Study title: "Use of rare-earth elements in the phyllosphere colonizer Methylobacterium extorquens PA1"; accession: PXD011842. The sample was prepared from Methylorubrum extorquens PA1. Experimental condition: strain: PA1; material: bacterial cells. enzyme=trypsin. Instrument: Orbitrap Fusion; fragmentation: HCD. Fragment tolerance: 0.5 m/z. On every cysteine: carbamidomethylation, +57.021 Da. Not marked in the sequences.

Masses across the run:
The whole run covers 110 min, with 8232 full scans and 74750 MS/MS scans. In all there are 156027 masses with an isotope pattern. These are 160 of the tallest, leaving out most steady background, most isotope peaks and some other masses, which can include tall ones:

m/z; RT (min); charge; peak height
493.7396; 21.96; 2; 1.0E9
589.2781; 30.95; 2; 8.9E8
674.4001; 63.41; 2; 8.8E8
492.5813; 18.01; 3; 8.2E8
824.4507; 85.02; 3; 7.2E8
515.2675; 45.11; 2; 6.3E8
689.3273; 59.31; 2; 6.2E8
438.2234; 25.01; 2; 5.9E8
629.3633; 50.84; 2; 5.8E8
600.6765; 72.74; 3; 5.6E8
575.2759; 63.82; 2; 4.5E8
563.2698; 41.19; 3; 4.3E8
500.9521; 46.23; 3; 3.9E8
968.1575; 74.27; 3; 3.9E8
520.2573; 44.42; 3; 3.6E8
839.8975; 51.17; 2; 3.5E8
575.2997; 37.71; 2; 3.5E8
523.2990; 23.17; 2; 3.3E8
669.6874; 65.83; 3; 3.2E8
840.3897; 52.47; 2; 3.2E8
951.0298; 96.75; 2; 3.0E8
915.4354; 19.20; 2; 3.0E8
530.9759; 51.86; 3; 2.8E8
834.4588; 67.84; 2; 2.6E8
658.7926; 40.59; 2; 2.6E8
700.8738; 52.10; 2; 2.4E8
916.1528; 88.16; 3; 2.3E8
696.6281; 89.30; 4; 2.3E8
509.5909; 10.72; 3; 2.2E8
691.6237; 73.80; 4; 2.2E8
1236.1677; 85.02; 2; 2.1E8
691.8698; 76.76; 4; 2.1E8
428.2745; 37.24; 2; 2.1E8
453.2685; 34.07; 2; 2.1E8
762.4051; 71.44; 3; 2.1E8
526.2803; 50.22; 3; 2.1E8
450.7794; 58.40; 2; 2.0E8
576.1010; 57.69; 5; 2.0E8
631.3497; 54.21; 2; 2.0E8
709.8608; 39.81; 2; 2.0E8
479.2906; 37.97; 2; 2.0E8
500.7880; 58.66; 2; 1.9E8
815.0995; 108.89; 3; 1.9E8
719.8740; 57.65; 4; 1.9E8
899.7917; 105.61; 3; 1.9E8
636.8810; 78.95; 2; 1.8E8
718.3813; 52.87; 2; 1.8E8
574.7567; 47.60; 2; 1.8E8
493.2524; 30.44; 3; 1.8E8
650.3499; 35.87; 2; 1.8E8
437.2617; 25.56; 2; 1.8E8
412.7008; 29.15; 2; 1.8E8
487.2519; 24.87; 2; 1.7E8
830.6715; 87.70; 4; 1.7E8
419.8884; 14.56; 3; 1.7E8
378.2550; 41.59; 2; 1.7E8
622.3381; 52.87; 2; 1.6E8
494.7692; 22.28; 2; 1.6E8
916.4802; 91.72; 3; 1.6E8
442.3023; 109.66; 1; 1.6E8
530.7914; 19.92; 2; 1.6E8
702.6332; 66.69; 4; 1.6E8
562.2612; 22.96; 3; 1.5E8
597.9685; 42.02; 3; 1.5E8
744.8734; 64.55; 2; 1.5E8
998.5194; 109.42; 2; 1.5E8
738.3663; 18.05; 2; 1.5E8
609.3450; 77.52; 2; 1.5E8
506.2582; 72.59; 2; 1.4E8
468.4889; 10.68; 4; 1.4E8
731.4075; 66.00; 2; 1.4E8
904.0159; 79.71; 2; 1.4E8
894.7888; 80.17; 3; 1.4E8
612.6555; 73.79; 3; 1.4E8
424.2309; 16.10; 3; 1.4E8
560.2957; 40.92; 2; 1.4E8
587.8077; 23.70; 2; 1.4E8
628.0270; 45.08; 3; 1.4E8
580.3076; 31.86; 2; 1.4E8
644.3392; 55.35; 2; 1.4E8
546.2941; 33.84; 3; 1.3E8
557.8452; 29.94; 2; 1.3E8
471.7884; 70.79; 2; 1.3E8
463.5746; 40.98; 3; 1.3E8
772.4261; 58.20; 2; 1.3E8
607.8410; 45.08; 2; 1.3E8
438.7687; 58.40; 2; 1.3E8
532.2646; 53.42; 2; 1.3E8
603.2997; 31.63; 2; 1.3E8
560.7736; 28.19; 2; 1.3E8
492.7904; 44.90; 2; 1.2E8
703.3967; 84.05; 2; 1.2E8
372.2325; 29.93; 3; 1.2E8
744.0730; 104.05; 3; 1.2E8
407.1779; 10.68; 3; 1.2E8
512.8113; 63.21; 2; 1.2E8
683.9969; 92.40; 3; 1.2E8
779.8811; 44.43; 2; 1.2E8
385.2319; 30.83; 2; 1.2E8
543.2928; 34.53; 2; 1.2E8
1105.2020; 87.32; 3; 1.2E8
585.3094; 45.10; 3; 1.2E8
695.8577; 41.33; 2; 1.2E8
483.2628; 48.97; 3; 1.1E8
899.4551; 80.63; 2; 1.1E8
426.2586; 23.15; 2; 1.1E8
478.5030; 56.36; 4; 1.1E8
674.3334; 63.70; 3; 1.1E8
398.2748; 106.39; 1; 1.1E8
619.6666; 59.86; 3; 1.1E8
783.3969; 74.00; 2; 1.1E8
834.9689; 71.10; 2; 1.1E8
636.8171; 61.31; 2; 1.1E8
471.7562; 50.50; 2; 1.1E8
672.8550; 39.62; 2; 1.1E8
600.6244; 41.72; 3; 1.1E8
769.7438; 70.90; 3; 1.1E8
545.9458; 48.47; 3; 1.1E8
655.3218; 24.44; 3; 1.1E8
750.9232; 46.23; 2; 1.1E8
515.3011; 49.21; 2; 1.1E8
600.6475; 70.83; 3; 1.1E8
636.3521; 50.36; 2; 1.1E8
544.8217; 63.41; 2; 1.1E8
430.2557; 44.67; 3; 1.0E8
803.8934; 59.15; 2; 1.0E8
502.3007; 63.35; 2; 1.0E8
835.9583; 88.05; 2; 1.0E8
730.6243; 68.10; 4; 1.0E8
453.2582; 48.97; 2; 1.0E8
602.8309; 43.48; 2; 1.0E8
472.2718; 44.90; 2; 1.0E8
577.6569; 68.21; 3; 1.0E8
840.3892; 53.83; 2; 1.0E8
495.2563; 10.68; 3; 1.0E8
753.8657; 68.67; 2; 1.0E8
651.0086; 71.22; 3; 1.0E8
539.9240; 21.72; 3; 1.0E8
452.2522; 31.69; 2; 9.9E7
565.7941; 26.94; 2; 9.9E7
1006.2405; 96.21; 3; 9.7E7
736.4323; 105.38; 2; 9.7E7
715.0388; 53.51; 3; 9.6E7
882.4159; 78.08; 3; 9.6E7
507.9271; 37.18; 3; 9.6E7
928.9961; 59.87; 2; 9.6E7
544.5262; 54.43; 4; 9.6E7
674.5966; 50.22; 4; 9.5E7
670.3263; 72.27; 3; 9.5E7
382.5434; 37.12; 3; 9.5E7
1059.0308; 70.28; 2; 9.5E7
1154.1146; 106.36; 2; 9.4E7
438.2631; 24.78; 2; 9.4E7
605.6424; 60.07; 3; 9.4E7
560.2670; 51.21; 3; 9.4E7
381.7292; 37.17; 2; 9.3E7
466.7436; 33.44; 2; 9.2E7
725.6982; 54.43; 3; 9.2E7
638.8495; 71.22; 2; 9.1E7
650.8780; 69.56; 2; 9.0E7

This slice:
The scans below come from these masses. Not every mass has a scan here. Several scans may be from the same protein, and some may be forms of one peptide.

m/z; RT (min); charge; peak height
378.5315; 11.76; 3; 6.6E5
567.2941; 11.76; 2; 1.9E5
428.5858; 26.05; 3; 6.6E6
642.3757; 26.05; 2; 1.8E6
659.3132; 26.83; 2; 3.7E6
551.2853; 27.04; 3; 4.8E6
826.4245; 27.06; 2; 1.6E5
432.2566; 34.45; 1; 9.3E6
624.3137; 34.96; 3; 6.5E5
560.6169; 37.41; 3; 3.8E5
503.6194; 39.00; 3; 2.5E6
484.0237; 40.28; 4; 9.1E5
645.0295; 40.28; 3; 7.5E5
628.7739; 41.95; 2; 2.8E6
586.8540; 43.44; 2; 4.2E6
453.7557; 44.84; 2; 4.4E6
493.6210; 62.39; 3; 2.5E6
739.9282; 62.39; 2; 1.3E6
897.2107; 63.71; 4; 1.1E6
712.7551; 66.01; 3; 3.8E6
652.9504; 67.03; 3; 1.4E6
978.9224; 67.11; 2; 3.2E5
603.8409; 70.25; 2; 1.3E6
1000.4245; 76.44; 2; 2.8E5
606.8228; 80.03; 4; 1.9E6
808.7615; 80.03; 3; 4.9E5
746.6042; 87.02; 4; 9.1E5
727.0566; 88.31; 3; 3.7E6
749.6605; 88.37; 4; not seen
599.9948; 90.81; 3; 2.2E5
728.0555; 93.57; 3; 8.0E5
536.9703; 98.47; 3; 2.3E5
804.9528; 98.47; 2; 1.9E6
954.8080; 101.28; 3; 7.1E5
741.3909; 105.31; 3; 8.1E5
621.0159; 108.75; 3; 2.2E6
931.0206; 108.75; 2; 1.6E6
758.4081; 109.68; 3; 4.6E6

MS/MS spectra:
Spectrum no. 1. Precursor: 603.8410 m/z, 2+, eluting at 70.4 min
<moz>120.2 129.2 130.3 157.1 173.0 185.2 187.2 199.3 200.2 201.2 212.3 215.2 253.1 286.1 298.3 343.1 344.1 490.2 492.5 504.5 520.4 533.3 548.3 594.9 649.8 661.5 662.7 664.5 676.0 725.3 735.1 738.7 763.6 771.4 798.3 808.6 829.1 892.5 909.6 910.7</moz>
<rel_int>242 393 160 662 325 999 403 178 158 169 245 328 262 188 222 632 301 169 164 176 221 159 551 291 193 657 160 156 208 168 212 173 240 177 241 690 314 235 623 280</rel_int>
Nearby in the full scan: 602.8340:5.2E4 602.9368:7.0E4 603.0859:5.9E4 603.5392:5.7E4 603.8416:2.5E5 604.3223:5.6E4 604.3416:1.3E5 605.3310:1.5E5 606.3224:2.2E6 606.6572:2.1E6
Match: ALLTFLSENAK
Probability correct: 0.99
Alternative assignments: -
Fragment ions: 185.2 -> b2, 808.6 -> y7, 157.1 -> a2, 661.5 -> y6, 909.6 -> y8, 548.3 -> y5, 129.2 -> y1-H2O, 594.9 -> parent-H2O++, 910.7 -> y8 iso1, 120.2 -> imm. F, 892.5 -> y8-NH3, 298.3 -> b3, 201.2 -> y2-NH3, 662.7 -> y6 iso1

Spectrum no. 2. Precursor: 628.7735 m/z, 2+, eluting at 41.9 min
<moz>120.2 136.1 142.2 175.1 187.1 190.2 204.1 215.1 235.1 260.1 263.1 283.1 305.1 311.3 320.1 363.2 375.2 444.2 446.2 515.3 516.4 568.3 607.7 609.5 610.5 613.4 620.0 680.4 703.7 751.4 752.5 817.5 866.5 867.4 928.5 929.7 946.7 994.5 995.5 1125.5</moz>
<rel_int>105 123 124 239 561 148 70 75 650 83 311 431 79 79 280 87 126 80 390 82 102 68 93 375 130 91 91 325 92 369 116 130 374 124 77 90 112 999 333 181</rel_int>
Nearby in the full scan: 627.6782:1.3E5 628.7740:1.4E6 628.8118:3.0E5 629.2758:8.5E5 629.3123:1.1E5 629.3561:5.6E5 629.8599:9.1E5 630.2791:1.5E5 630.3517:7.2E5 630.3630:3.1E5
Match: MMGADAAYGVDR
Probability correct: 0.99
Alternative assignments: -
Fragment ions: 994.5 -> y10, 235.1 -> a2, 446.2 -> y4, 609.5 -> y5, 866.5 -> y8, 751.4 -> y7, 995.5 -> y10 iso1, 680.4 -> y6, 263.1 -> b2, 320.1 -> b3, 175.1 -> y1, 1125.5 -> y11, 610.5 -> y5 iso1, 867.4 -> y8 iso1, 136.1 -> imm. Y, 752.5 -> y7 iso1, 620.0 -> parent-H2O++, 363.2 -> a4

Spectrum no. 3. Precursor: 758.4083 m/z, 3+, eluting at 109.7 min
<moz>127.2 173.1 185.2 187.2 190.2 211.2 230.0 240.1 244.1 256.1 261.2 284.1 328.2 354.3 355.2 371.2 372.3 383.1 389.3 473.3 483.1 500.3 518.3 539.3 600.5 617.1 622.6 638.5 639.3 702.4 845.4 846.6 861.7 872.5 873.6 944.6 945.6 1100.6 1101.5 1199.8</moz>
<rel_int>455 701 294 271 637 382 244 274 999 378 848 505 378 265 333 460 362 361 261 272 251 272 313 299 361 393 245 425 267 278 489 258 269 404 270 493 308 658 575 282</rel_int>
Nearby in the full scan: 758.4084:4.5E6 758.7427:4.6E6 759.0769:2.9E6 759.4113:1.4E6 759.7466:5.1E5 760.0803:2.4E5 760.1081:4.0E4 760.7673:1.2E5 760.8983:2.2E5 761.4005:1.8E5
Match: unidentified

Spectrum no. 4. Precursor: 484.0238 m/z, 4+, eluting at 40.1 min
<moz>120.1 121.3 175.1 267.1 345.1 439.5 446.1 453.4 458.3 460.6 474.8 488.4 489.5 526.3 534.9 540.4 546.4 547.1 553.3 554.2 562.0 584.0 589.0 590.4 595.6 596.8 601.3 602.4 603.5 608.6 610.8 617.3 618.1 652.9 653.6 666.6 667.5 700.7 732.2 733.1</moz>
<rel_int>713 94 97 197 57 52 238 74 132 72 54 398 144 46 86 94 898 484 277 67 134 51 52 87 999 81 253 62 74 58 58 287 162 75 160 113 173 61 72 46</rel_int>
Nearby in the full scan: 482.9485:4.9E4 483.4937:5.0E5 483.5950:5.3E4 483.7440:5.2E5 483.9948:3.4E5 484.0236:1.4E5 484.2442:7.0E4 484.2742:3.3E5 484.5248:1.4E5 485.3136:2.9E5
Match: TRRPPPSLAEQVIGNAAR
Probability correct: 0.90
Alternative assignments: -
Fragment ions: 488.4 -> y5, 617.3 -> b11++, 553.3 -> b10++, 601.3 -> y6, 489.5 -> y5 iso1, 175.1 -> y1, 590.4 -> b5-H2O, 453.4 -> b8++, 602.4 -> y6 iso1

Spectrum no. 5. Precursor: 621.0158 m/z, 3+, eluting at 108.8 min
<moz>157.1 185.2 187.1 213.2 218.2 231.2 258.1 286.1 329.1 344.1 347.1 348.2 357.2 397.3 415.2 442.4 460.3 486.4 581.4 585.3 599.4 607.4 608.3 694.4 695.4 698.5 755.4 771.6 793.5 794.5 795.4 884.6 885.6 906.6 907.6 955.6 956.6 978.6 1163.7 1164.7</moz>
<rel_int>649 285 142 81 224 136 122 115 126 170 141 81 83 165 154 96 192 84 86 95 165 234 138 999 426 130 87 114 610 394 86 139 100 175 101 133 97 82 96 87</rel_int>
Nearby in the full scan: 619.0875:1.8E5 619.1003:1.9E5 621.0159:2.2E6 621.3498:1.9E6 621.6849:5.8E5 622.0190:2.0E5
Match: AITELAVGEALVSFLEAK
Probability correct: 0.99
Alternative assignments: -
Fragment ions: 694.4 -> y6, 157.1 -> a2, 793.5 -> y7, 695.4 -> y6 iso1, 794.5 -> y7 iso1, 185.2 -> b2, 607.4 -> y5, 218.2 -> y2, 460.3 -> y4, 906.6 -> y8, 397.3 -> b4-H2O or y7++, 599.4 -> b6, 415.2 -> b4, 347.1 -> y3, 884.6 -> b9, 955.6 -> b10, 698.5 -> b7, 329.1 -> y3-H2O, 286.1 -> b3, 907.6 -> y8 iso1, 885.6 -> b9 iso1, 956.6 -> b10 iso1, 1163.7 -> y11, 755.4 -> b8, 1164.7 -> y11 iso1, 581.4 -> b6-H2O

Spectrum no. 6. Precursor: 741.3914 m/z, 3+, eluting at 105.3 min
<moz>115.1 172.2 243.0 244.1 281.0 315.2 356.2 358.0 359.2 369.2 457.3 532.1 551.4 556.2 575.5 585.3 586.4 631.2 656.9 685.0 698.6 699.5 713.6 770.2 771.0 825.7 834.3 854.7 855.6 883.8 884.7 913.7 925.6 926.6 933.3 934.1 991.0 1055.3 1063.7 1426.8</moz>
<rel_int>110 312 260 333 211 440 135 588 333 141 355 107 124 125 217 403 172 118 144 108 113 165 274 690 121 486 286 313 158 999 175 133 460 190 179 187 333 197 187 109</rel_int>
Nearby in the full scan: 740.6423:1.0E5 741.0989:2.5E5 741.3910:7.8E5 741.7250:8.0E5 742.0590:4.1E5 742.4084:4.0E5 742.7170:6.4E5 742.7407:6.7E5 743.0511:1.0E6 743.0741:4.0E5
Match: (carb)-AGADVVQIFESHAGVLPALER
Probability correct: 0.90
Alternative assignments: -
Fragment ions: 883.8 -> y16++, 770.2 -> y14++, 358.0 -> b4, 925.6 -> y9, 585.3 -> y5, 457.3 -> b5, 991.0 -> y18++, 854.7 -> y8, 172.2 -> b2, 834.3 -> y15++, 713.6 -> b14++ or y13++, 243.0 -> b3, 575.5 -> y11++, 926.6 -> y9 iso1, 933.3 -> y17++, 586.4 -> y5 iso1, 855.6 -> y8 iso1, 556.2 -> b6, 698.6 -> y6, 115.1 -> b1, 685.0 -> b13++, 532.1 -> y10++

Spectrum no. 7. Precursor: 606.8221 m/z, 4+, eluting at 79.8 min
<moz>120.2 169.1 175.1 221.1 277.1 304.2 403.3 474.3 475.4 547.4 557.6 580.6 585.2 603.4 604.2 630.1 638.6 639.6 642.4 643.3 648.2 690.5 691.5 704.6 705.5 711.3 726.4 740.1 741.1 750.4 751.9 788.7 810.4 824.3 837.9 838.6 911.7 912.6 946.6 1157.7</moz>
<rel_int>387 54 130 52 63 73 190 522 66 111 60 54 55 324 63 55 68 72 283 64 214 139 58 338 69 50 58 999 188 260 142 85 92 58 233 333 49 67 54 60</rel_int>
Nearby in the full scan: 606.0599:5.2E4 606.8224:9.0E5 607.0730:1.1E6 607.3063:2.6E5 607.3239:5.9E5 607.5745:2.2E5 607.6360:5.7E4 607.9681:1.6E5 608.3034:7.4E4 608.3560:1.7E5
Match: LREAGDPAIFSHLAPVFEAVER
Probability correct: 0.99
Alternative assignments: -
Fragment ions: 740.1 -> b14++, 474.3 -> y4, 120.2 -> imm. F, 704.6 -> b13++, 603.4 -> y5, 642.4 -> b6, 750.4 -> y6, 837.9 -> b16++, 648.2 -> b12++, 403.3 -> y3, 751.9 -> y13++, 175.1 -> y1, 810.4 -> b8, 788.7 -> b15++, 304.2 -> y2, 475.4 -> y4 iso1, 643.3 -> b6 iso1, 1157.7 -> b11, 946.6 -> y8, 911.7 -> b17++

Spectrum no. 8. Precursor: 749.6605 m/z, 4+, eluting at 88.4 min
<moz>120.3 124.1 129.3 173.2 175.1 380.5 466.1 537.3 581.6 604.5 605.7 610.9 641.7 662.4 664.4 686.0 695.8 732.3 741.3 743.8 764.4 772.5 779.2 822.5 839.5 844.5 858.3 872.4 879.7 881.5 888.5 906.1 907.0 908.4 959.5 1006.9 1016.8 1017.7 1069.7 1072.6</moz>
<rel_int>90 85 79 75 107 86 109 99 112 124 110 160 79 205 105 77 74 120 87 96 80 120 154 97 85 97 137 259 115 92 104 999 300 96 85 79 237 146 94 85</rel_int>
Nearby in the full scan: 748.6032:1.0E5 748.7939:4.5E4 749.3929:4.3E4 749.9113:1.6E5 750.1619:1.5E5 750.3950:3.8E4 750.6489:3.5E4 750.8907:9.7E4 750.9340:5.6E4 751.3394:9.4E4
Match: SHQIPVPVVDLPLGATEDRVVGALDLER
Probability correct: 0.99
Alternative assignments: -
Fragment ions: 906.1 -> y17++, 872.4 -> y8, 662.4 -> b6, 858.3 -> b8, 604.5 -> y17+++, 772.5 -> y14++, 466.1 -> b4, 175.1 -> y1, 1069.7 -> y20++, 741.3 -> b7-H2O, 1072.6 -> b10, 641.7 -> b12++

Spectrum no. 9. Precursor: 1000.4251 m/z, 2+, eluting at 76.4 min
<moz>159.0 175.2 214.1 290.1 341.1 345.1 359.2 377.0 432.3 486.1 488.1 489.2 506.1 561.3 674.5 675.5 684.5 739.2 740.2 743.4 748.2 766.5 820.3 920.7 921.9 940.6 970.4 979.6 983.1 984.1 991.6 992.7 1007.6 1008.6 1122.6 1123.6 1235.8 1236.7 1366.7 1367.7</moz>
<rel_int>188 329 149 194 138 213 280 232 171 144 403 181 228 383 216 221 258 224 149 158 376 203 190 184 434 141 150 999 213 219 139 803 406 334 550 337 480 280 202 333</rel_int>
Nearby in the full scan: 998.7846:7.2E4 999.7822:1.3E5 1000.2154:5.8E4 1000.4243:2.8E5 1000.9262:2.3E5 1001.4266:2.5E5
Match: (carb)-DMSEQMLDSMDIEKER
Probability correct: 0.90
Alternative assignments: -
Fragment ions: 1122.6 -> y9, 1235.8 -> y10, 921.9 -> y15++, 1007.6 -> y8, 561.3 -> y4, 748.2 -> y12++ or b6-NH3, 1123.6 -> y9 iso1, 175.2 -> y1, 359.2 -> b3-H2O, 1236.7 -> y10 iso1, 506.1 -> b4, 674.5 -> y5, 1366.7 -> y11, 290.1 -> b2, 159.0 -> b1, 920.7 -> y7, 432.3 -> y3, 991.6 -> parent-H2O++

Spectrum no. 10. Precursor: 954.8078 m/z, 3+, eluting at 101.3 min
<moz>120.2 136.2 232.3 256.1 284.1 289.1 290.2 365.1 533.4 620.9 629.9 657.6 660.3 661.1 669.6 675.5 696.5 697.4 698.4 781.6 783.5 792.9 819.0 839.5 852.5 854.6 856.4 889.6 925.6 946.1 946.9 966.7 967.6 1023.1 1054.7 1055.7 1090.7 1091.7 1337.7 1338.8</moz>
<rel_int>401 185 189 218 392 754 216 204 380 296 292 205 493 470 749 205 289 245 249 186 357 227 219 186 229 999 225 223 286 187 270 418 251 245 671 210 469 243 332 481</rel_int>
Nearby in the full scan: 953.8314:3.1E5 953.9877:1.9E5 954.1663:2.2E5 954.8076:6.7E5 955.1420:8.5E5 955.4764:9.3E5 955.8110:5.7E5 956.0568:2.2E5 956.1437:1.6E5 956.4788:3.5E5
Match: GALPHETTLLGFCGAPWTVASYMIGGR
Probability correct: 0.90
Alternative assignments: -
Fragment ions: 854.6 -> y8, 289.1 -> y3, 669.6 -> y12++, 1054.7 -> y10, 1090.7 -> b11, 120.2 -> imm. F, 533.4 -> y5, 783.5 -> y7, 1337.7 -> y12, 620.9 -> y11++, 696.5 -> y6, 1091.7 -> b11 iso1, 1055.7 -> y10 iso1, 232.3 -> y2, 136.2 -> imm. Y

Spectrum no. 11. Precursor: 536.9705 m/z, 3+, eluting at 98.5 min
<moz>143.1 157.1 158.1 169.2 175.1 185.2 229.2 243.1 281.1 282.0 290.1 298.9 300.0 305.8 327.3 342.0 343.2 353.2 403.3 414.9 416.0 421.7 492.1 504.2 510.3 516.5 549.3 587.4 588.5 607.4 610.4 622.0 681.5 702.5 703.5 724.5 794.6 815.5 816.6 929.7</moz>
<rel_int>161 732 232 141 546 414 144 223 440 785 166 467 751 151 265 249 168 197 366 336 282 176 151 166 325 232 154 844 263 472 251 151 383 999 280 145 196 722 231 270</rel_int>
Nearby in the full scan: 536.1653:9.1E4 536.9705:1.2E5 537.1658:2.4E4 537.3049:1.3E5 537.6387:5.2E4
Match: ALAAADPALLDALLDR
Probability correct: 0.99
Alternative assignments: -
Fragment ions: 702.5 -> y6, 587.4 -> y5, 157.1 -> a2 or y1-H2O, 815.5 -> y7, 175.1 -> y1, 185.2 -> b2, 681.5 -> b8, 403.3 -> y3, 703.5 -> y6 iso1, 327.3 -> b4, 588.5 -> y5 iso1, 610.4 -> b7, 516.5 -> y4, 816.6 -> y7 iso1, 794.6 -> b9, 290.1 -> y2, 549.3 -> y10++, 305.8 -> b7++

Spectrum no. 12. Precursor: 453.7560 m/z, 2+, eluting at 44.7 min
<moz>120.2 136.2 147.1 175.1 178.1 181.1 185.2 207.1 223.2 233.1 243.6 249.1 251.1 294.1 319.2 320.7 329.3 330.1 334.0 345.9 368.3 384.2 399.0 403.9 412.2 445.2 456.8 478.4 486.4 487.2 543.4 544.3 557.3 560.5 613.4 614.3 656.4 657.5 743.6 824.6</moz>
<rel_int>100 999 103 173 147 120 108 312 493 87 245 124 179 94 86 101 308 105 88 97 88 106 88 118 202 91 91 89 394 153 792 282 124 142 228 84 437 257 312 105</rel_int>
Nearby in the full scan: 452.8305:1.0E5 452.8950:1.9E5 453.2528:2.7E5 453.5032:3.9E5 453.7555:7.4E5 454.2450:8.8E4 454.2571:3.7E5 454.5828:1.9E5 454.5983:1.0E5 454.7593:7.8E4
Match: YSLGPITR
Probability correct: 0.99
Alternative assignments: -
Fragment ions: 543.4 -> y5, 223.2 -> a2, 656.4 -> y6, 486.4 -> y4, 743.6 -> y7, 544.3 -> y5 iso1, 243.6 -> y4++, 613.4 -> b6-H2O, 251.1 -> b2, 175.1 -> y1, 487.2 -> y4 iso1, 233.1 -> b2-H2O, 614.3 -> b6-H2O iso1

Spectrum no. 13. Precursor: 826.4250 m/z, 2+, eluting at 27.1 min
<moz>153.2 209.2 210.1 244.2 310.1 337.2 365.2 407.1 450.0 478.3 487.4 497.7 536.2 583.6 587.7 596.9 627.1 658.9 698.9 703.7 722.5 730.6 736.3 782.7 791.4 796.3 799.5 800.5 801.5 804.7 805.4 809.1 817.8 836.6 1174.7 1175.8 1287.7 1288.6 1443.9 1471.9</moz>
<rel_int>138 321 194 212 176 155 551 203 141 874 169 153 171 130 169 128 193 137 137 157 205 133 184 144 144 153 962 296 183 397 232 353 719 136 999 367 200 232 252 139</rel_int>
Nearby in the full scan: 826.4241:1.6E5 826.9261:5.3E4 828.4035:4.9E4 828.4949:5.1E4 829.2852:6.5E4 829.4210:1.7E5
Match: HAGVLPESSDGDALKR
Probability correct: 0.90
Alternative assignments: -
Fragment ions: 1174.7 -> y11, 478.3 -> b5, 817.8 -> parent-H2O++, 365.2 -> b4, 1175.8 -> y11 iso1, 209.2 -> b2, 1443.9 -> y14, 722.5 -> y14++, 1287.7 -> y12, 487.4 -> y4, 337.2 -> a4, 791.4 -> b8, 583.6 -> b12++

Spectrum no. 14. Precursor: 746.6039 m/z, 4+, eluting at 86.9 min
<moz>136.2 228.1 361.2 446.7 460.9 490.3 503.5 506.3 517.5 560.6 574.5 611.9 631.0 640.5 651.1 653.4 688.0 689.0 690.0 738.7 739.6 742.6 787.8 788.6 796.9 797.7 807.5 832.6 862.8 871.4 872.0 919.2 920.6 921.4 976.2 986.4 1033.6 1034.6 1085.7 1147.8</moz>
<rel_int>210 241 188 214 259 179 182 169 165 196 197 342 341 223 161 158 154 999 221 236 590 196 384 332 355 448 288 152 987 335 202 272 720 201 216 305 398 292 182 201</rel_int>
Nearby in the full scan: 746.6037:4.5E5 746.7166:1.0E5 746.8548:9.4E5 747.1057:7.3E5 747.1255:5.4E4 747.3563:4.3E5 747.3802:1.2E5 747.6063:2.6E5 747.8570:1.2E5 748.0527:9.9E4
Match: (fo)-AEDGKDYILNLMDTPGHVDFAYEVSR
Probability correct: 0.50
Alternative assignments: -
Fragment ions: 689.0 -> y18+++ or y12++, 862.8 -> y15++, 920.6 -> b8, 739.6 -> y13++, 1033.6 -> b9, 796.9 -> y14++, 611.9 -> y10++, 631.0 -> b11++, 871.4 -> y7, 986.4 -> y8, 1034.6 -> b9 iso1, 807.5 -> b7, 919.2 -> y16++, 460.9 -> b8++, 640.5 -> y11++, 976.2 -> y17++, 136.2 -> imm. Y, 1147.8 -> b10, 921.4 -> b8 iso1, 574.5 -> b10++, 361.2 -> y3, 1085.7 -> y9, 490.3 -> y4, 517.5 -> b9++, 651.1 -> y17+++, 653.4 -> y5

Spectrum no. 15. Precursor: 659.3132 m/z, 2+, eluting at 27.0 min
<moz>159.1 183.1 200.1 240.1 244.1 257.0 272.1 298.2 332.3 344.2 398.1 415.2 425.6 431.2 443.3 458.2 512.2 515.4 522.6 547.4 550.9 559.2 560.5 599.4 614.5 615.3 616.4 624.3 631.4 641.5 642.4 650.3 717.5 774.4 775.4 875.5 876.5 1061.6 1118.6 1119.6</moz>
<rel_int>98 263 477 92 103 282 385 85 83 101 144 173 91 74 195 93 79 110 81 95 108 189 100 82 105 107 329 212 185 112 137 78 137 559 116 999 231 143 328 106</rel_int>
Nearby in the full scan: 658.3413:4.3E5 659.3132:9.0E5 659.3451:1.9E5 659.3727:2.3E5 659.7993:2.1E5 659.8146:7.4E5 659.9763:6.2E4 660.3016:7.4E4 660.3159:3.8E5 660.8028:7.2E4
Match: AQGWTGGTTGEPR
Probability correct: 0.99
Alternative assignments: -
Fragment ions: 875.5 -> y9, 774.4 -> y8, 200.1 -> b2, 272.1 -> y2, 1118.6 -> y11, 257.0 -> b3, 183.1 -> b2-NH3, 876.5 -> y9 iso1, 443.3 -> b4, 559.2 -> y5, 415.2 -> a4, 1061.6 -> y10, 717.5 -> y7, 642.4 -> y6-H2O, 775.4 -> y8 iso1, 550.9 -> y11-H2O++, 1119.6 -> y11 iso1, 159.1 -> imm. W, 458.2 -> y4, 240.1 -> b3-NH3, 650.3 -> parent-H2O++

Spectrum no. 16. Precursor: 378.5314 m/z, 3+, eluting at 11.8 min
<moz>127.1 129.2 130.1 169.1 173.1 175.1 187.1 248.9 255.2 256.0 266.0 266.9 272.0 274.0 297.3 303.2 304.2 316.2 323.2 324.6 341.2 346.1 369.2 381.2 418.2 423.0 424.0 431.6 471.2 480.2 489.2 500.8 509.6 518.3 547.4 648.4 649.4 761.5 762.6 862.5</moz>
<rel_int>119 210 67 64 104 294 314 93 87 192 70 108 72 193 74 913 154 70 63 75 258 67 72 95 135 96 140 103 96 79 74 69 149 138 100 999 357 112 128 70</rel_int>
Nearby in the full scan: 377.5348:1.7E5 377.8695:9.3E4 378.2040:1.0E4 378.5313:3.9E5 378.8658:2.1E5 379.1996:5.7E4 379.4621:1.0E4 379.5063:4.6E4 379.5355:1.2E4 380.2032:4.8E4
Match: VGDTITEDKR
Probability correct: 0.99
Alternative assignments: -
Fragment ions: 648.4 -> y5, 303.2 -> y2, 649.4 -> y5 iso1, 187.1 -> b4++, 175.1 -> y1, 129.2 -> a2, 418.2 -> y3, 761.5 -> y6, 431.6 -> y7++, 547.4 -> y4, 471.2 -> b9-H2O++, 381.2 -> y6++, 324.6 -> y5++, 489.2 -> y8++, 272.0 -> b3, 862.5 -> y7

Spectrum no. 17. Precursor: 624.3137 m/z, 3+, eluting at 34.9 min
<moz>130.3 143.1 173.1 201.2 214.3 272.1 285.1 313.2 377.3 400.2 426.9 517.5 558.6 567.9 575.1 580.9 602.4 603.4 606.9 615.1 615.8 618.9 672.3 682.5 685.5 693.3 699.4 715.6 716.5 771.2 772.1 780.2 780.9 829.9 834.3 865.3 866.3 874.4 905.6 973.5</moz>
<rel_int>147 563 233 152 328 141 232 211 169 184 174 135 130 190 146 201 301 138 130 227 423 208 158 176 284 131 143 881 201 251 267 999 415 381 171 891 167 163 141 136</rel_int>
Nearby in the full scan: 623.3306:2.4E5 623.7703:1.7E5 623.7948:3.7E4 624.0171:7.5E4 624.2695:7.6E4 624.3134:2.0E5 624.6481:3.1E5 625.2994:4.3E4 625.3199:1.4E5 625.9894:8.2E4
Match: AAAVESLSERGDPAEAAAR
Probability correct: 0.90
Alternative assignments: -
Fragment ions: 780.2 -> y15++, 865.3 -> y17++, 715.6 -> y14++, 143.1 -> b2, 615.8 -> y12++, 829.9 -> y16++, 214.3 -> b3, 685.5 -> y7, 313.2 -> b4, 672.3 -> y13++, 517.5 -> y5

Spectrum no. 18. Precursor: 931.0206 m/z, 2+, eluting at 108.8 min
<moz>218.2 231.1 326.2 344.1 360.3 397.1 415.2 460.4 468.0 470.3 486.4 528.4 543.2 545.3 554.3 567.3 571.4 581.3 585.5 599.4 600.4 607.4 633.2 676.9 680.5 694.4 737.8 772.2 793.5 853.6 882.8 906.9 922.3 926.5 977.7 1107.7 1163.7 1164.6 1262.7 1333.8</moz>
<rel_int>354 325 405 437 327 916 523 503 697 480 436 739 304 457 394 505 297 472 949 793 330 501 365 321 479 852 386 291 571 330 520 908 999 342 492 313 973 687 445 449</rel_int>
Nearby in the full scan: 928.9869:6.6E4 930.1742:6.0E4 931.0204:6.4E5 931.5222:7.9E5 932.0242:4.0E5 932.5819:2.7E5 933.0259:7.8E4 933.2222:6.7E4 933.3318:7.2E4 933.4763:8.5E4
The same neutral mass as scan 5, at another charge and at about the same time. Shared peaks include scan 5's b4, b6, y2, y4, y5, y6, y7 and y11.
Match: AITELAVGEALVSFLEAK
Probability correct: 0.99
Alternative assignments: -
Fragment ions: 922.3 -> parent-H2O++, 1163.7 -> y11, 694.4 -> y6, 599.4 -> b6, 528.4 -> b5, 1164.6 -> y11 iso1, 793.5 -> y7, 415.2 -> b4, 460.4 -> y4, 607.4 -> y5, 977.7 -> y9, 680.5 -> b7-H2O, 1333.8 -> y13, 1262.7 -> y12, 218.2 -> y2, 600.4 -> b6 iso1, 571.4 -> a6

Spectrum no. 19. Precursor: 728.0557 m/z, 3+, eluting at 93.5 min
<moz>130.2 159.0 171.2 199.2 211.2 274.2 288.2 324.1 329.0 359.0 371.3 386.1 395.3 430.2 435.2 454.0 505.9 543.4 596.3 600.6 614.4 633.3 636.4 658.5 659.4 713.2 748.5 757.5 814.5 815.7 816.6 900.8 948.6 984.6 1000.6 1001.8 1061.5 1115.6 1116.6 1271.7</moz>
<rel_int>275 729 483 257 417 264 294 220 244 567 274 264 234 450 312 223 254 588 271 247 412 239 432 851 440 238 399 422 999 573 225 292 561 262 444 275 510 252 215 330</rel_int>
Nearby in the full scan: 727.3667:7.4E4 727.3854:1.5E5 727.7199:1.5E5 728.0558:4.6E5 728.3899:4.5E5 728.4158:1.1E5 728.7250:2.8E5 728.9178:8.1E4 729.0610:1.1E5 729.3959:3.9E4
Match: VVPETGASAVGVDWGVDLAALR
Probability correct: 0.99
Alternative assignments: -
Fragment ions: 814.5 -> y8, 658.5 -> y6, 159.0 -> imm. W, 543.4 -> y5, 815.7 -> y8 iso1, 171.2 -> a2, 430.2 -> y4, 1000.6 -> y9, 659.4 -> y6 iso1, 636.4 -> y12++, 757.5 -> y7, 1271.7 -> y12, 288.2 -> y2, 1001.8 -> y9 iso1, 371.3 -> b8++, 199.2 -> b2, 1115.6 -> y10, 713.2 -> b15++ or y14-NH3++, 1116.6 -> y10 iso1

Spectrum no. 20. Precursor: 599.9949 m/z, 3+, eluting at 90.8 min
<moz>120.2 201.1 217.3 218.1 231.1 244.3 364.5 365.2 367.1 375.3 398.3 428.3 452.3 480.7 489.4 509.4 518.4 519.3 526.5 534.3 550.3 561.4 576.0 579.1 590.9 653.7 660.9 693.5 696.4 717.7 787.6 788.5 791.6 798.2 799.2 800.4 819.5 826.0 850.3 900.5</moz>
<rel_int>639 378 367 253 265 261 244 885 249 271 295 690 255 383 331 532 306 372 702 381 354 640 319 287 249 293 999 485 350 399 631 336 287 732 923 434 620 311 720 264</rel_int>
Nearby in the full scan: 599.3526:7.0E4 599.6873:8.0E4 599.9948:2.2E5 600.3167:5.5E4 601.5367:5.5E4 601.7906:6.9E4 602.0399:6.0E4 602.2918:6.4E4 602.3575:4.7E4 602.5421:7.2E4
Match: CGFLGLLHLEIIQER
Probability correct: 0.99
Alternative assignments: -
Fragment ions: 660.9 -> y11++, 365.2 -> b3, 120.2 -> imm. F, 787.6 -> y6, 819.5 -> y14++, 717.7 -> y12++, 519.3 -> y8++, 788.5 -> y6 iso1, 576.0 -> y9++, 900.5 -> y7

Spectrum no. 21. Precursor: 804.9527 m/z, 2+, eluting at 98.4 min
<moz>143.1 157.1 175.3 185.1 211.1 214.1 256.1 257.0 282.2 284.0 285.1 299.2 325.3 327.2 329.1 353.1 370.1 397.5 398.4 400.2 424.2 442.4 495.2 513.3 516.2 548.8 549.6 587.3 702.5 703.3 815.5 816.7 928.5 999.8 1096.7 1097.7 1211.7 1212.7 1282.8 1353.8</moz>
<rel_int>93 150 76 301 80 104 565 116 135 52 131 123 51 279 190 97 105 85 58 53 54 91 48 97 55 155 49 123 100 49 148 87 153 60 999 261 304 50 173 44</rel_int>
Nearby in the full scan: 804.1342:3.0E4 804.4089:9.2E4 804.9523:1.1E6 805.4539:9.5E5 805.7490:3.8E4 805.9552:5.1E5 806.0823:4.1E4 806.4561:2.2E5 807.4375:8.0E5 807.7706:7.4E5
The same neutral mass as scan 11, in a different charge state and at about the same time. Recurring here: scan 11's b2, b4, y1, y4, y5, y6, y7 and y10++.
Match: ALAAADPALLDALLDR
Probability correct: 0.99
Alternative assignments: -
Fragment ions: 1096.7 -> y10, 256.1 -> b3, 1211.7 -> y11, 185.1 -> b2, 327.2 -> b4, 1097.7 -> y10 iso1, 1282.8 -> y12, 548.8 -> y10++, 928.5 -> y8, 157.1 -> a2 or y1-H2O, 815.5 -> y7, 587.3 -> y5, 299.2 -> a4, 370.1 -> a5, 702.5 -> y6, 513.3 -> b6, 816.7 -> y7 iso1, 175.3 -> y1, 999.8 -> y9, 516.2 -> y4, 1212.7 -> y11 iso1, 495.2 -> b6-H2O, 1353.8 -> y13

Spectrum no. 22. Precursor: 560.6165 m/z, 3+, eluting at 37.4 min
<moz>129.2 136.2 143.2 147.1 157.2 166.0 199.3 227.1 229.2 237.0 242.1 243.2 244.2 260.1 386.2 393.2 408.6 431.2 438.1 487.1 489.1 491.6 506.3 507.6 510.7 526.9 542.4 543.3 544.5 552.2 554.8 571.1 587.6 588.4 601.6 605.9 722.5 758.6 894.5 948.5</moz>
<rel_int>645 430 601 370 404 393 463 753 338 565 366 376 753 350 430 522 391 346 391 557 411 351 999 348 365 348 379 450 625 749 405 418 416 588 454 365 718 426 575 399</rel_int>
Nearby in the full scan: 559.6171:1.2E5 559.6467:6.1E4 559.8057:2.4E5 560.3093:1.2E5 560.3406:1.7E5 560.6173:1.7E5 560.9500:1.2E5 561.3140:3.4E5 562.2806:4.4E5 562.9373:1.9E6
Against scan 13, the neutral mass is about 27.99 Da heavier. The peaks in common include that scan's y4 and y14++. Moved by the same mass: scan 13's b2 to 237.0, b4 to 393.2, b5 to 506.3.
Match: (fo)-HAGVLPESSDGDALKR
Probability correct: 0.85
Alternative assignments: -
Fragment ions: 506.3 -> b5, 722.5 -> y14++, 237.0 -> b2, 487.1 -> y4, 393.2 -> b4, 587.6 -> y11++, 554.8 -> parent-H2O+++, 948.5 -> y9, 166.0 -> b1, 431.2 -> y8++

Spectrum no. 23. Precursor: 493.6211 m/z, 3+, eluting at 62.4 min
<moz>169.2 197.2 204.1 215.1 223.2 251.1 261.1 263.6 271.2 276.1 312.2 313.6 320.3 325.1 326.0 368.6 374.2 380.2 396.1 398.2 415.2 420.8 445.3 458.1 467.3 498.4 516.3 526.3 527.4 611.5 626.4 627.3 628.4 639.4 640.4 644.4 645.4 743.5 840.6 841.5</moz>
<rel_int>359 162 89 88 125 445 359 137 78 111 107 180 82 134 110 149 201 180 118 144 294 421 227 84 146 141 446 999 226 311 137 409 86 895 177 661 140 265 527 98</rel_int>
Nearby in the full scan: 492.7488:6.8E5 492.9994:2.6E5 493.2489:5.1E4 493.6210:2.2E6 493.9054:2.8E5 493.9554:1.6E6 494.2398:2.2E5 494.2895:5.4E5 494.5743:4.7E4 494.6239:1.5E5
Match: HLFQIPVQAAIGGK
Probability correct: 0.99
Alternative assignments: -
Fragment ions: 526.3 -> b4, 639.4 -> b5, 644.4 -> y7, 840.6 -> y9, 516.3 -> y6, 251.1 -> b2, 420.8 -> y9++, 261.1 -> y3, 743.5 -> y8, 445.3 -> y5, 527.4 -> b4 iso1, 374.2 -> y4, 380.2 -> b3-H2O, 640.4 -> b5 iso1, 368.6 -> b6++, 398.2 -> b3, 645.4 -> y7 iso1, 263.6 -> b4++, 223.2 -> a2 or y5++, 841.5 -> y9 iso1, 204.1 -> y2, 320.3 -> b5++

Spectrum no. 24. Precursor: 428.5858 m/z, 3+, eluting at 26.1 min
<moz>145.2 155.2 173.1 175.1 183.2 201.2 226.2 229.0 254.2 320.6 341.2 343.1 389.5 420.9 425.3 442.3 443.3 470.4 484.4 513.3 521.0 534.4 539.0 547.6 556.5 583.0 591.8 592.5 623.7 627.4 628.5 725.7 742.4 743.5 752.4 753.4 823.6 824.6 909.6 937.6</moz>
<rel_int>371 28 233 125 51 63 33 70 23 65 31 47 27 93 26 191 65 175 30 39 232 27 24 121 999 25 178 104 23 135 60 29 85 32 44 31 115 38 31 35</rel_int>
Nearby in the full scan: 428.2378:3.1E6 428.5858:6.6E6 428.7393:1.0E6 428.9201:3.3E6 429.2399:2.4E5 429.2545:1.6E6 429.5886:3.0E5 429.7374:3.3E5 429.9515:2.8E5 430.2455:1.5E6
Match: TAATVAERPVLR
Probability correct: 0.99
Alternative assignments: -
Fragment ions: 556.5 -> y10++, 145.2 -> a2, 173.1 -> b2, 521.0 -> y9++, 591.8 -> y11++, 470.4 -> y8++, 175.1 -> y1, 547.6 -> y10-H2O++, 420.9 -> y7++, 752.4 -> y6-NH3, 226.2 -> b3-H2O, 484.4 -> y4, 155.2 -> b2-H2O

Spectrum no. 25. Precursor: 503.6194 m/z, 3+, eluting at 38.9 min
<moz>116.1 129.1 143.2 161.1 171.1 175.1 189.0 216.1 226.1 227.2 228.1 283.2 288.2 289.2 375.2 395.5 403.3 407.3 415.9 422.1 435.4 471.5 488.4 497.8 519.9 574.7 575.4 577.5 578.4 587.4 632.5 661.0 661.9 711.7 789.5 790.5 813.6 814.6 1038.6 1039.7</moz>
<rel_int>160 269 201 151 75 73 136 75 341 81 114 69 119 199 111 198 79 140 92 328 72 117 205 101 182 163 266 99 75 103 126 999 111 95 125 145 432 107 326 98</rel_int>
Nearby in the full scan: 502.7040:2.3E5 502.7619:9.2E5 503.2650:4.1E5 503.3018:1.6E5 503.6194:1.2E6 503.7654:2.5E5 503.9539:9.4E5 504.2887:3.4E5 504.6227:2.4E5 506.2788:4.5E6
Match: STGPQPKPEVLSLR
Probability correct: 0.99
Alternative assignments: -
Fragment ions: 661.0 -> y12++, 813.6 -> y7, 422.1 -> y11+++, 1038.6 -> y9, 488.4 -> y4, 519.9 -> y9++, 161.1 -> a2, 407.3 -> y7++, 189.0 -> b2, 632.5 -> y11++, 288.2 -> y2, 471.5 -> y8++, 228.1 -> b3-H2O, 375.2 -> y3, 814.6 -> y7 iso1, 587.4 -> y5, 497.8 -> parent-H2O+++, 1039.7 -> y9 iso1, 711.7 -> y13++, 171.1 -> b2-H2O, 175.1 -> y1

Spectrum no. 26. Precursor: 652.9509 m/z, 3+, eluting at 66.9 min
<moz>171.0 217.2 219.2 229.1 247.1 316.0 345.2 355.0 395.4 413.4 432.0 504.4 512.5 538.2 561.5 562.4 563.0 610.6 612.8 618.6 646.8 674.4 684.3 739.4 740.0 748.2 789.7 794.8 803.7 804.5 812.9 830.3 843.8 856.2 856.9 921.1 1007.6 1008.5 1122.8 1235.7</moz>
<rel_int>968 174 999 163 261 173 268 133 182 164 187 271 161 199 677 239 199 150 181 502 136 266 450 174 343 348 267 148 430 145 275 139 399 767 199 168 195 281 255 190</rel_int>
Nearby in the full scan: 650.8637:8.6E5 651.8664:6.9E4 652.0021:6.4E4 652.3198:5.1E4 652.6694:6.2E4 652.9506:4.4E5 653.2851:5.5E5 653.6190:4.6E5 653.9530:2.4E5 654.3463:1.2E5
Relative to scan 9, the neutral mass is about 43.00 Da lighter. The peaks in common include that scan's y4, y5, y8, y9 and y10. Shifted by that mass: that scan's b2 to 247.1.
Match: DMSEQMLDSMDIEKER
Probability correct: 0.99
Alternative assignments: -
Fragment ions: 219.2 -> a2, 856.2 -> y14++, 561.5 -> y4, 618.6 -> y10++, 684.3 -> y11++, 803.7 -> y13-H2O++, 748.2 -> y12++, 504.4 -> y8++, 789.7 -> y6, 674.4 -> y5, 247.1 -> b2, 1122.8 -> y9, 562.4 -> y4 iso1, 1007.6 -> y8, 1235.7 -> y10, 395.4 -> y6++, 229.1 -> b2-H2O

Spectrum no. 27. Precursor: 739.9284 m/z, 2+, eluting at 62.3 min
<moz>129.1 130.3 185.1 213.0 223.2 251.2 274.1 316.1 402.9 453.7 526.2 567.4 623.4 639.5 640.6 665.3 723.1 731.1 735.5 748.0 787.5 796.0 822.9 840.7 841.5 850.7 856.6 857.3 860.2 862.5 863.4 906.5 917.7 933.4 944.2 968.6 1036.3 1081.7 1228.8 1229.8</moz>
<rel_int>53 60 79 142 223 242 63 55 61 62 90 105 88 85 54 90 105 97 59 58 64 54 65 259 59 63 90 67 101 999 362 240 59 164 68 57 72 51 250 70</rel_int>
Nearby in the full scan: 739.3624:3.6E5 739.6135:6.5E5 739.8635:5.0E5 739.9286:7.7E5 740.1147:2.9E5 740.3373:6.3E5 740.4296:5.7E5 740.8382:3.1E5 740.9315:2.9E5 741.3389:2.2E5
Same neutral mass as scan 23, at another charge and at about the same time. Shared peaks include that scan's b2, b4, b5 and y9.
Match: HLFQIPVQAAIGGK
Probability correct: 0.90
Alternative assignments: -
Fragment ions: 840.7 -> y9, 1228.8 -> y12, 251.2 -> b2, 223.2 -> a2, 731.1 -> parent-H2O++, 526.2 -> b4, 639.5 -> b5, 1229.8 -> y12 iso1, 130.3 -> y1-NH3, 841.5 -> y9 iso1, 129.1 -> y1-H2O, 1081.7 -> y11

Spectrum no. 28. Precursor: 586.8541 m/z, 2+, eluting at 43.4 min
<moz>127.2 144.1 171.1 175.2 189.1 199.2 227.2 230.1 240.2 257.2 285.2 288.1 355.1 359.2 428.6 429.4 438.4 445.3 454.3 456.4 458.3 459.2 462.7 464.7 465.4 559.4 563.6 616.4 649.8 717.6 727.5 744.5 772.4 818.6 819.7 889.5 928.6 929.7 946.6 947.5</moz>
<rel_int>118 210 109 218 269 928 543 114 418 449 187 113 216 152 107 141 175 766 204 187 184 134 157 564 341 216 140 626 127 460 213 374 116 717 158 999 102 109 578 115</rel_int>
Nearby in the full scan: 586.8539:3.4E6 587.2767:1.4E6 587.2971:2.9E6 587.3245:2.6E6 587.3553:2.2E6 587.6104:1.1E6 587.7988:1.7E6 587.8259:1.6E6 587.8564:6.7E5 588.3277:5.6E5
Match: LIQTTGTVALR
Probability correct: 0.99
Alternative assignments: -
Fragment ions: 199.2 -> a2, 818.6 -> y8, 616.4 -> y6, 946.6 -> y9, 227.2 -> b2, 717.6 -> y7, 175.2 -> y1, 355.1 -> b3, 559.4 -> y5, 456.4 -> b4, 458.3 -> y4, 438.4 -> b4-H2O, 819.7 -> y8 iso1, 359.2 -> y3, 947.5 -> y9 iso1, 288.1 -> y2, 928.6 -> y9-H2O

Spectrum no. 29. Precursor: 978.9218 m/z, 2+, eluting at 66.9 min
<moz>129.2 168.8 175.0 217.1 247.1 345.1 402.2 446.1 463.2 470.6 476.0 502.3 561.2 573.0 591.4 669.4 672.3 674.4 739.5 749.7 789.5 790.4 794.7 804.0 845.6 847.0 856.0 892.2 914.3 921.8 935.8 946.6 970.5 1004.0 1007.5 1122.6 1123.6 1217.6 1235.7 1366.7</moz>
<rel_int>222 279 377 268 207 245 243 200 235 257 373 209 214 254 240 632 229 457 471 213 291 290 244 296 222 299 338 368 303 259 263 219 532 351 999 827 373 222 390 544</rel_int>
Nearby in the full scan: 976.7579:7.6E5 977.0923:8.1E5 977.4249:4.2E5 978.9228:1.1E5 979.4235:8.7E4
The same neutral mass as scan 26, at another charge and at about the same time. The peaks in common include that scan's b2, y4, y5, y6, y8, y9, y10 and y14++.
Match: DMSEQMLDSMDIEKER
Probability correct: 0.99
Alternative assignments: -
Fragment ions: 1007.5 -> y8, 1122.6 -> y9, 1366.7 -> y11, 674.4 -> y5, 1235.7 -> y10, 175.0 -> y1, 1123.6 -> y9 iso1, 856.0 -> y14++, 847.0 -> y14-H2O++, 789.5 -> y6, 591.4 -> b5, 463.2 -> b4, 1217.6 -> y10-H2O, 561.2 -> y4, 247.1 -> b2

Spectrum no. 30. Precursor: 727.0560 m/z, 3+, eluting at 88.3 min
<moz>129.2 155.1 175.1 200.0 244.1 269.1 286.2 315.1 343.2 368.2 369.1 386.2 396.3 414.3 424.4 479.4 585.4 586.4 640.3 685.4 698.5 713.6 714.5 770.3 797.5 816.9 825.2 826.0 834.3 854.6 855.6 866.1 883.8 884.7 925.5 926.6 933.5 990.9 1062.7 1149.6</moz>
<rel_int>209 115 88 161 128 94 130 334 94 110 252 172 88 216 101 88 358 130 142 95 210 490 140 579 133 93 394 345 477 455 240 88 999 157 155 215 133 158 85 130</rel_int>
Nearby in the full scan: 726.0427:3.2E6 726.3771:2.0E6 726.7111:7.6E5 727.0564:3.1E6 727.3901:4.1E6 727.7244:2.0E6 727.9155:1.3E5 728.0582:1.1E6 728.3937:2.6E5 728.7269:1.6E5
Relative to scan 6, this peptide measures about 43.01 Da lighter. Shared peaks include that scan's y5, y6, y8, y9, y14++, y15++, y16++ and y18++. Shifted by that mass: that scan's b2 to 129.2, b3 to 200.0, b4 to 315.1, b5 to 414.3.
Match: AGADVVQIFESHAGVLPALER
Probability correct: 0.99
Alternative assignments: -
Fragment ions: 883.8 -> y16++, 770.3 -> y14++, 713.6 -> y13++, 834.3 -> y15++, 854.6 -> y8, 825.2 -> y15-H2O++, 585.4 -> y5, 315.1 -> b4, 855.6 -> y8 iso1, 414.3 -> b5, 698.5 -> y6, 129.2 -> b2, 200.0 -> b3, 990.9 -> y18++, 925.5 -> y9, 640.3 -> y12++, 797.5 -> y7, 586.4 -> y5 iso1, 286.2 -> y2-H2O, 1149.6 -> y11, 396.3 -> b5-H2O, 175.1 -> y1, 1062.7 -> y10

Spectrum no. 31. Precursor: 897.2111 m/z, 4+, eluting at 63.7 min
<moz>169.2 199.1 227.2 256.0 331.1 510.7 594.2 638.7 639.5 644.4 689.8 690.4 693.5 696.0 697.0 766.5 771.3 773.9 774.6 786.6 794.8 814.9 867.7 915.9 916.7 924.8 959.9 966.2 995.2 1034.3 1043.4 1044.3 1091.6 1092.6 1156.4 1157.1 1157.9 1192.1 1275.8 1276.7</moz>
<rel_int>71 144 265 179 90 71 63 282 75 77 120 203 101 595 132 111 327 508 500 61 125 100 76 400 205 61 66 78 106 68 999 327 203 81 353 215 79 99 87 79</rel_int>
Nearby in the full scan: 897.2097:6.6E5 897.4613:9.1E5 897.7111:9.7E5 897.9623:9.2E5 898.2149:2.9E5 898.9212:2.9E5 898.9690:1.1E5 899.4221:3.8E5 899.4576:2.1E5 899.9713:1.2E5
Match: ATGTPSPVPDPALAPEPGTPADPTASPPTRRPPGEIA
Probability correct: 0.90
Alternative assignments: -
Fragment ions: 1043.4 -> y21++, 696.0 -> y21+++, 773.9 -> y15++, 915.9 -> y18++, 1156.4 -> y23++, 771.3 -> y23+++, 1091.6 -> b12, 794.8 -> y24+++, 693.5 -> b8-H2O, 1192.1 -> y24++, 331.1 -> b4, 1275.8 -> b14, 1092.6 -> b12 iso1, 1276.7 -> b14 iso1, 966.2 -> y19++, 644.4 -> y19+++, 510.7 -> b11++, 594.2 -> b7-H2O

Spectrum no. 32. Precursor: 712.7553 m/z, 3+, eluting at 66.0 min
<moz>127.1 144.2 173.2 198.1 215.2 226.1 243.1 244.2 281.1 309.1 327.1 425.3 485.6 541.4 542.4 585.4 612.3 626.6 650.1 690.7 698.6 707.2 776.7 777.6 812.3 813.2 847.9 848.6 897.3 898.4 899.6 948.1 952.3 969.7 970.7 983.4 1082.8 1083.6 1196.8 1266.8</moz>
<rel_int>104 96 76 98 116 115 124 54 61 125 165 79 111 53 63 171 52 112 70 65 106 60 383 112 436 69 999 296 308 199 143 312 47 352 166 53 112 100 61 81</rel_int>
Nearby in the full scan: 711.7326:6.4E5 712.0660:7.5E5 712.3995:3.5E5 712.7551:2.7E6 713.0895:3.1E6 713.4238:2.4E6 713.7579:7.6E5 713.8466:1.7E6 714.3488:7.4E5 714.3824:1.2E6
Match: unassigned

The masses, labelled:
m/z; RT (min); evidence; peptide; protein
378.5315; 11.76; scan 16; VGDTITEDKR; lepA
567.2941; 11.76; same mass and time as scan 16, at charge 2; VGDTITEDKR; lepA
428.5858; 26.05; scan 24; TAATVAERPVLR; a variant or close relative of hemE
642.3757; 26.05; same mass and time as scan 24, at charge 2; TAATVAERPVLR; a variant or close relative of hemE
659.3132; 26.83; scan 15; AQGWTGGTTGEPR; General stress protein 17M-like domain-containing protein (A0AAX3WH18)
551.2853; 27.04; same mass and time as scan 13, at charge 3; HAGVLPESSDGDALKR; hemE
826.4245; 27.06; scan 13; HAGVLPESSDGDALKR; hemE
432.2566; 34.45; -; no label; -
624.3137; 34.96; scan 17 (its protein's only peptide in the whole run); AAAVESLSERGDPAEAAAR; Threonylcarbamoyl-AMP synthase (A0A2N9AKS6) (rests on one peptide)
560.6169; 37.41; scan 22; (fo)-HAGVLPESSDGDALKR; hemE
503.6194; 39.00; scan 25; STGPQPKPEVLSLR; Putative ATPase (A0A2N9AK34)
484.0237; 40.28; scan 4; TRRPPPSLAEQVIGNAAR; Putative ATPase (A0A2N9AK34)
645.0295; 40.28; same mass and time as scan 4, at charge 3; TRRPPPSLAEQVIGNAAR; Putative ATPase (A0A2N9AK34)
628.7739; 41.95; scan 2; MMGADAAYGVDR; lepA
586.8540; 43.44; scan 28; LIQTTGTVALR; lepA
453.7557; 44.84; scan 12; YSLGPITR; hemE
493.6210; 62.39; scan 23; HLFQIPVQAAIGGK; lepA
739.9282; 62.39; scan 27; HLFQIPVQAAIGGK; lepA
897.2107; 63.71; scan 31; ATGTPSPVPDPALAPEPGTPADPTASPPTRRPPGEIA; General stress protein 17M-like domain-containing protein (A0AAX3WH18)
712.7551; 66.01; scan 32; no label; -
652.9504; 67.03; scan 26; DMSEQMLDSMDIEKER; lepA
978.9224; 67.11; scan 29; DMSEQMLDSMDIEKER; lepA
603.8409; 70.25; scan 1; ALLTFLSENAK; Putative ATPase (A0A2N9AK34)
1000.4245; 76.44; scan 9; (carb)-DMSEQMLDSMDIEKER; lepA
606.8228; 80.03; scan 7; LREAGDPAIFSHLAPVFEAVER; hemE
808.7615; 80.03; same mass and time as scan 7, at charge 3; LREAGDPAIFSHLAPVFEAVER; hemE
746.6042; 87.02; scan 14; (fo)-AEDGKDYILNLMDTPGHVDFAYEVSR (uncertain); lepA, if the peptide is right
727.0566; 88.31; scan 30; AGADVVQIFESHAGVLPALER; hemE
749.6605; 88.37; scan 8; SHQIPVPVVDLPLGATEDRVVGALDLER; bchI
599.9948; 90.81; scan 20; CGFLGLLHLEIIQER; lepA
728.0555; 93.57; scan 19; VVPETGASAVGVDWGVDLAALR; hemE
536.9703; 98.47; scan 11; ALAAADPALLDALLDR; hemE
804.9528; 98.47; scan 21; ALAAADPALLDALLDR; hemE
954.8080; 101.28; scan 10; GALPHETTLLGFCGAPWTVASYMIGGR; hemE
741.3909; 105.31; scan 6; (carb)-AGADVVQIFESHAGVLPALER; hemE
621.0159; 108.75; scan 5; AITELAVGEALVSFLEAK; Putative ATPase (A0A2N9AK34)
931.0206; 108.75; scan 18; AITELAVGEALVSFLEAK; Putative ATPase (A0A2N9AK34)
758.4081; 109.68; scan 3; no label; -

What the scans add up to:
- Scans 1, 4, 5, 18 and 25: 4 peptides of Putative ATPase (TK0001_0918, A0A2N9AK34, Methylorubrum extorquens). These scans cover residues 13-26, 161-171, 357-374 and 479-496 of its 521 residues.
- Scans 2, 9, 16, 20, 23, 26, 27, 28 and 29: 6 peptides of Elongation factor 4 (lepA, B7KR78, Methylorubrum extorquens). These scans cover residues 29-55, 230-241, 275-284, 345-359 and 527-540 of its 601 residues. Scan 14 may belong here too.
- Scans 6, 7, 10, 11, 12, 13, 19, 21, 22, 24 and 30: 8 peptides of Uroporphyrinogen decarboxylase (hemE, A0AAX3WLZ1, Methylorubrum extorquens) or of its close relatives.
- Scans 15 and 31: 2 peptides of General stress protein 17M-like domain-containing protein (KEC54_04070, A0AAX3WH18, Methylorubrum extorquens). These scans cover residues 189-238 of its 238 residues.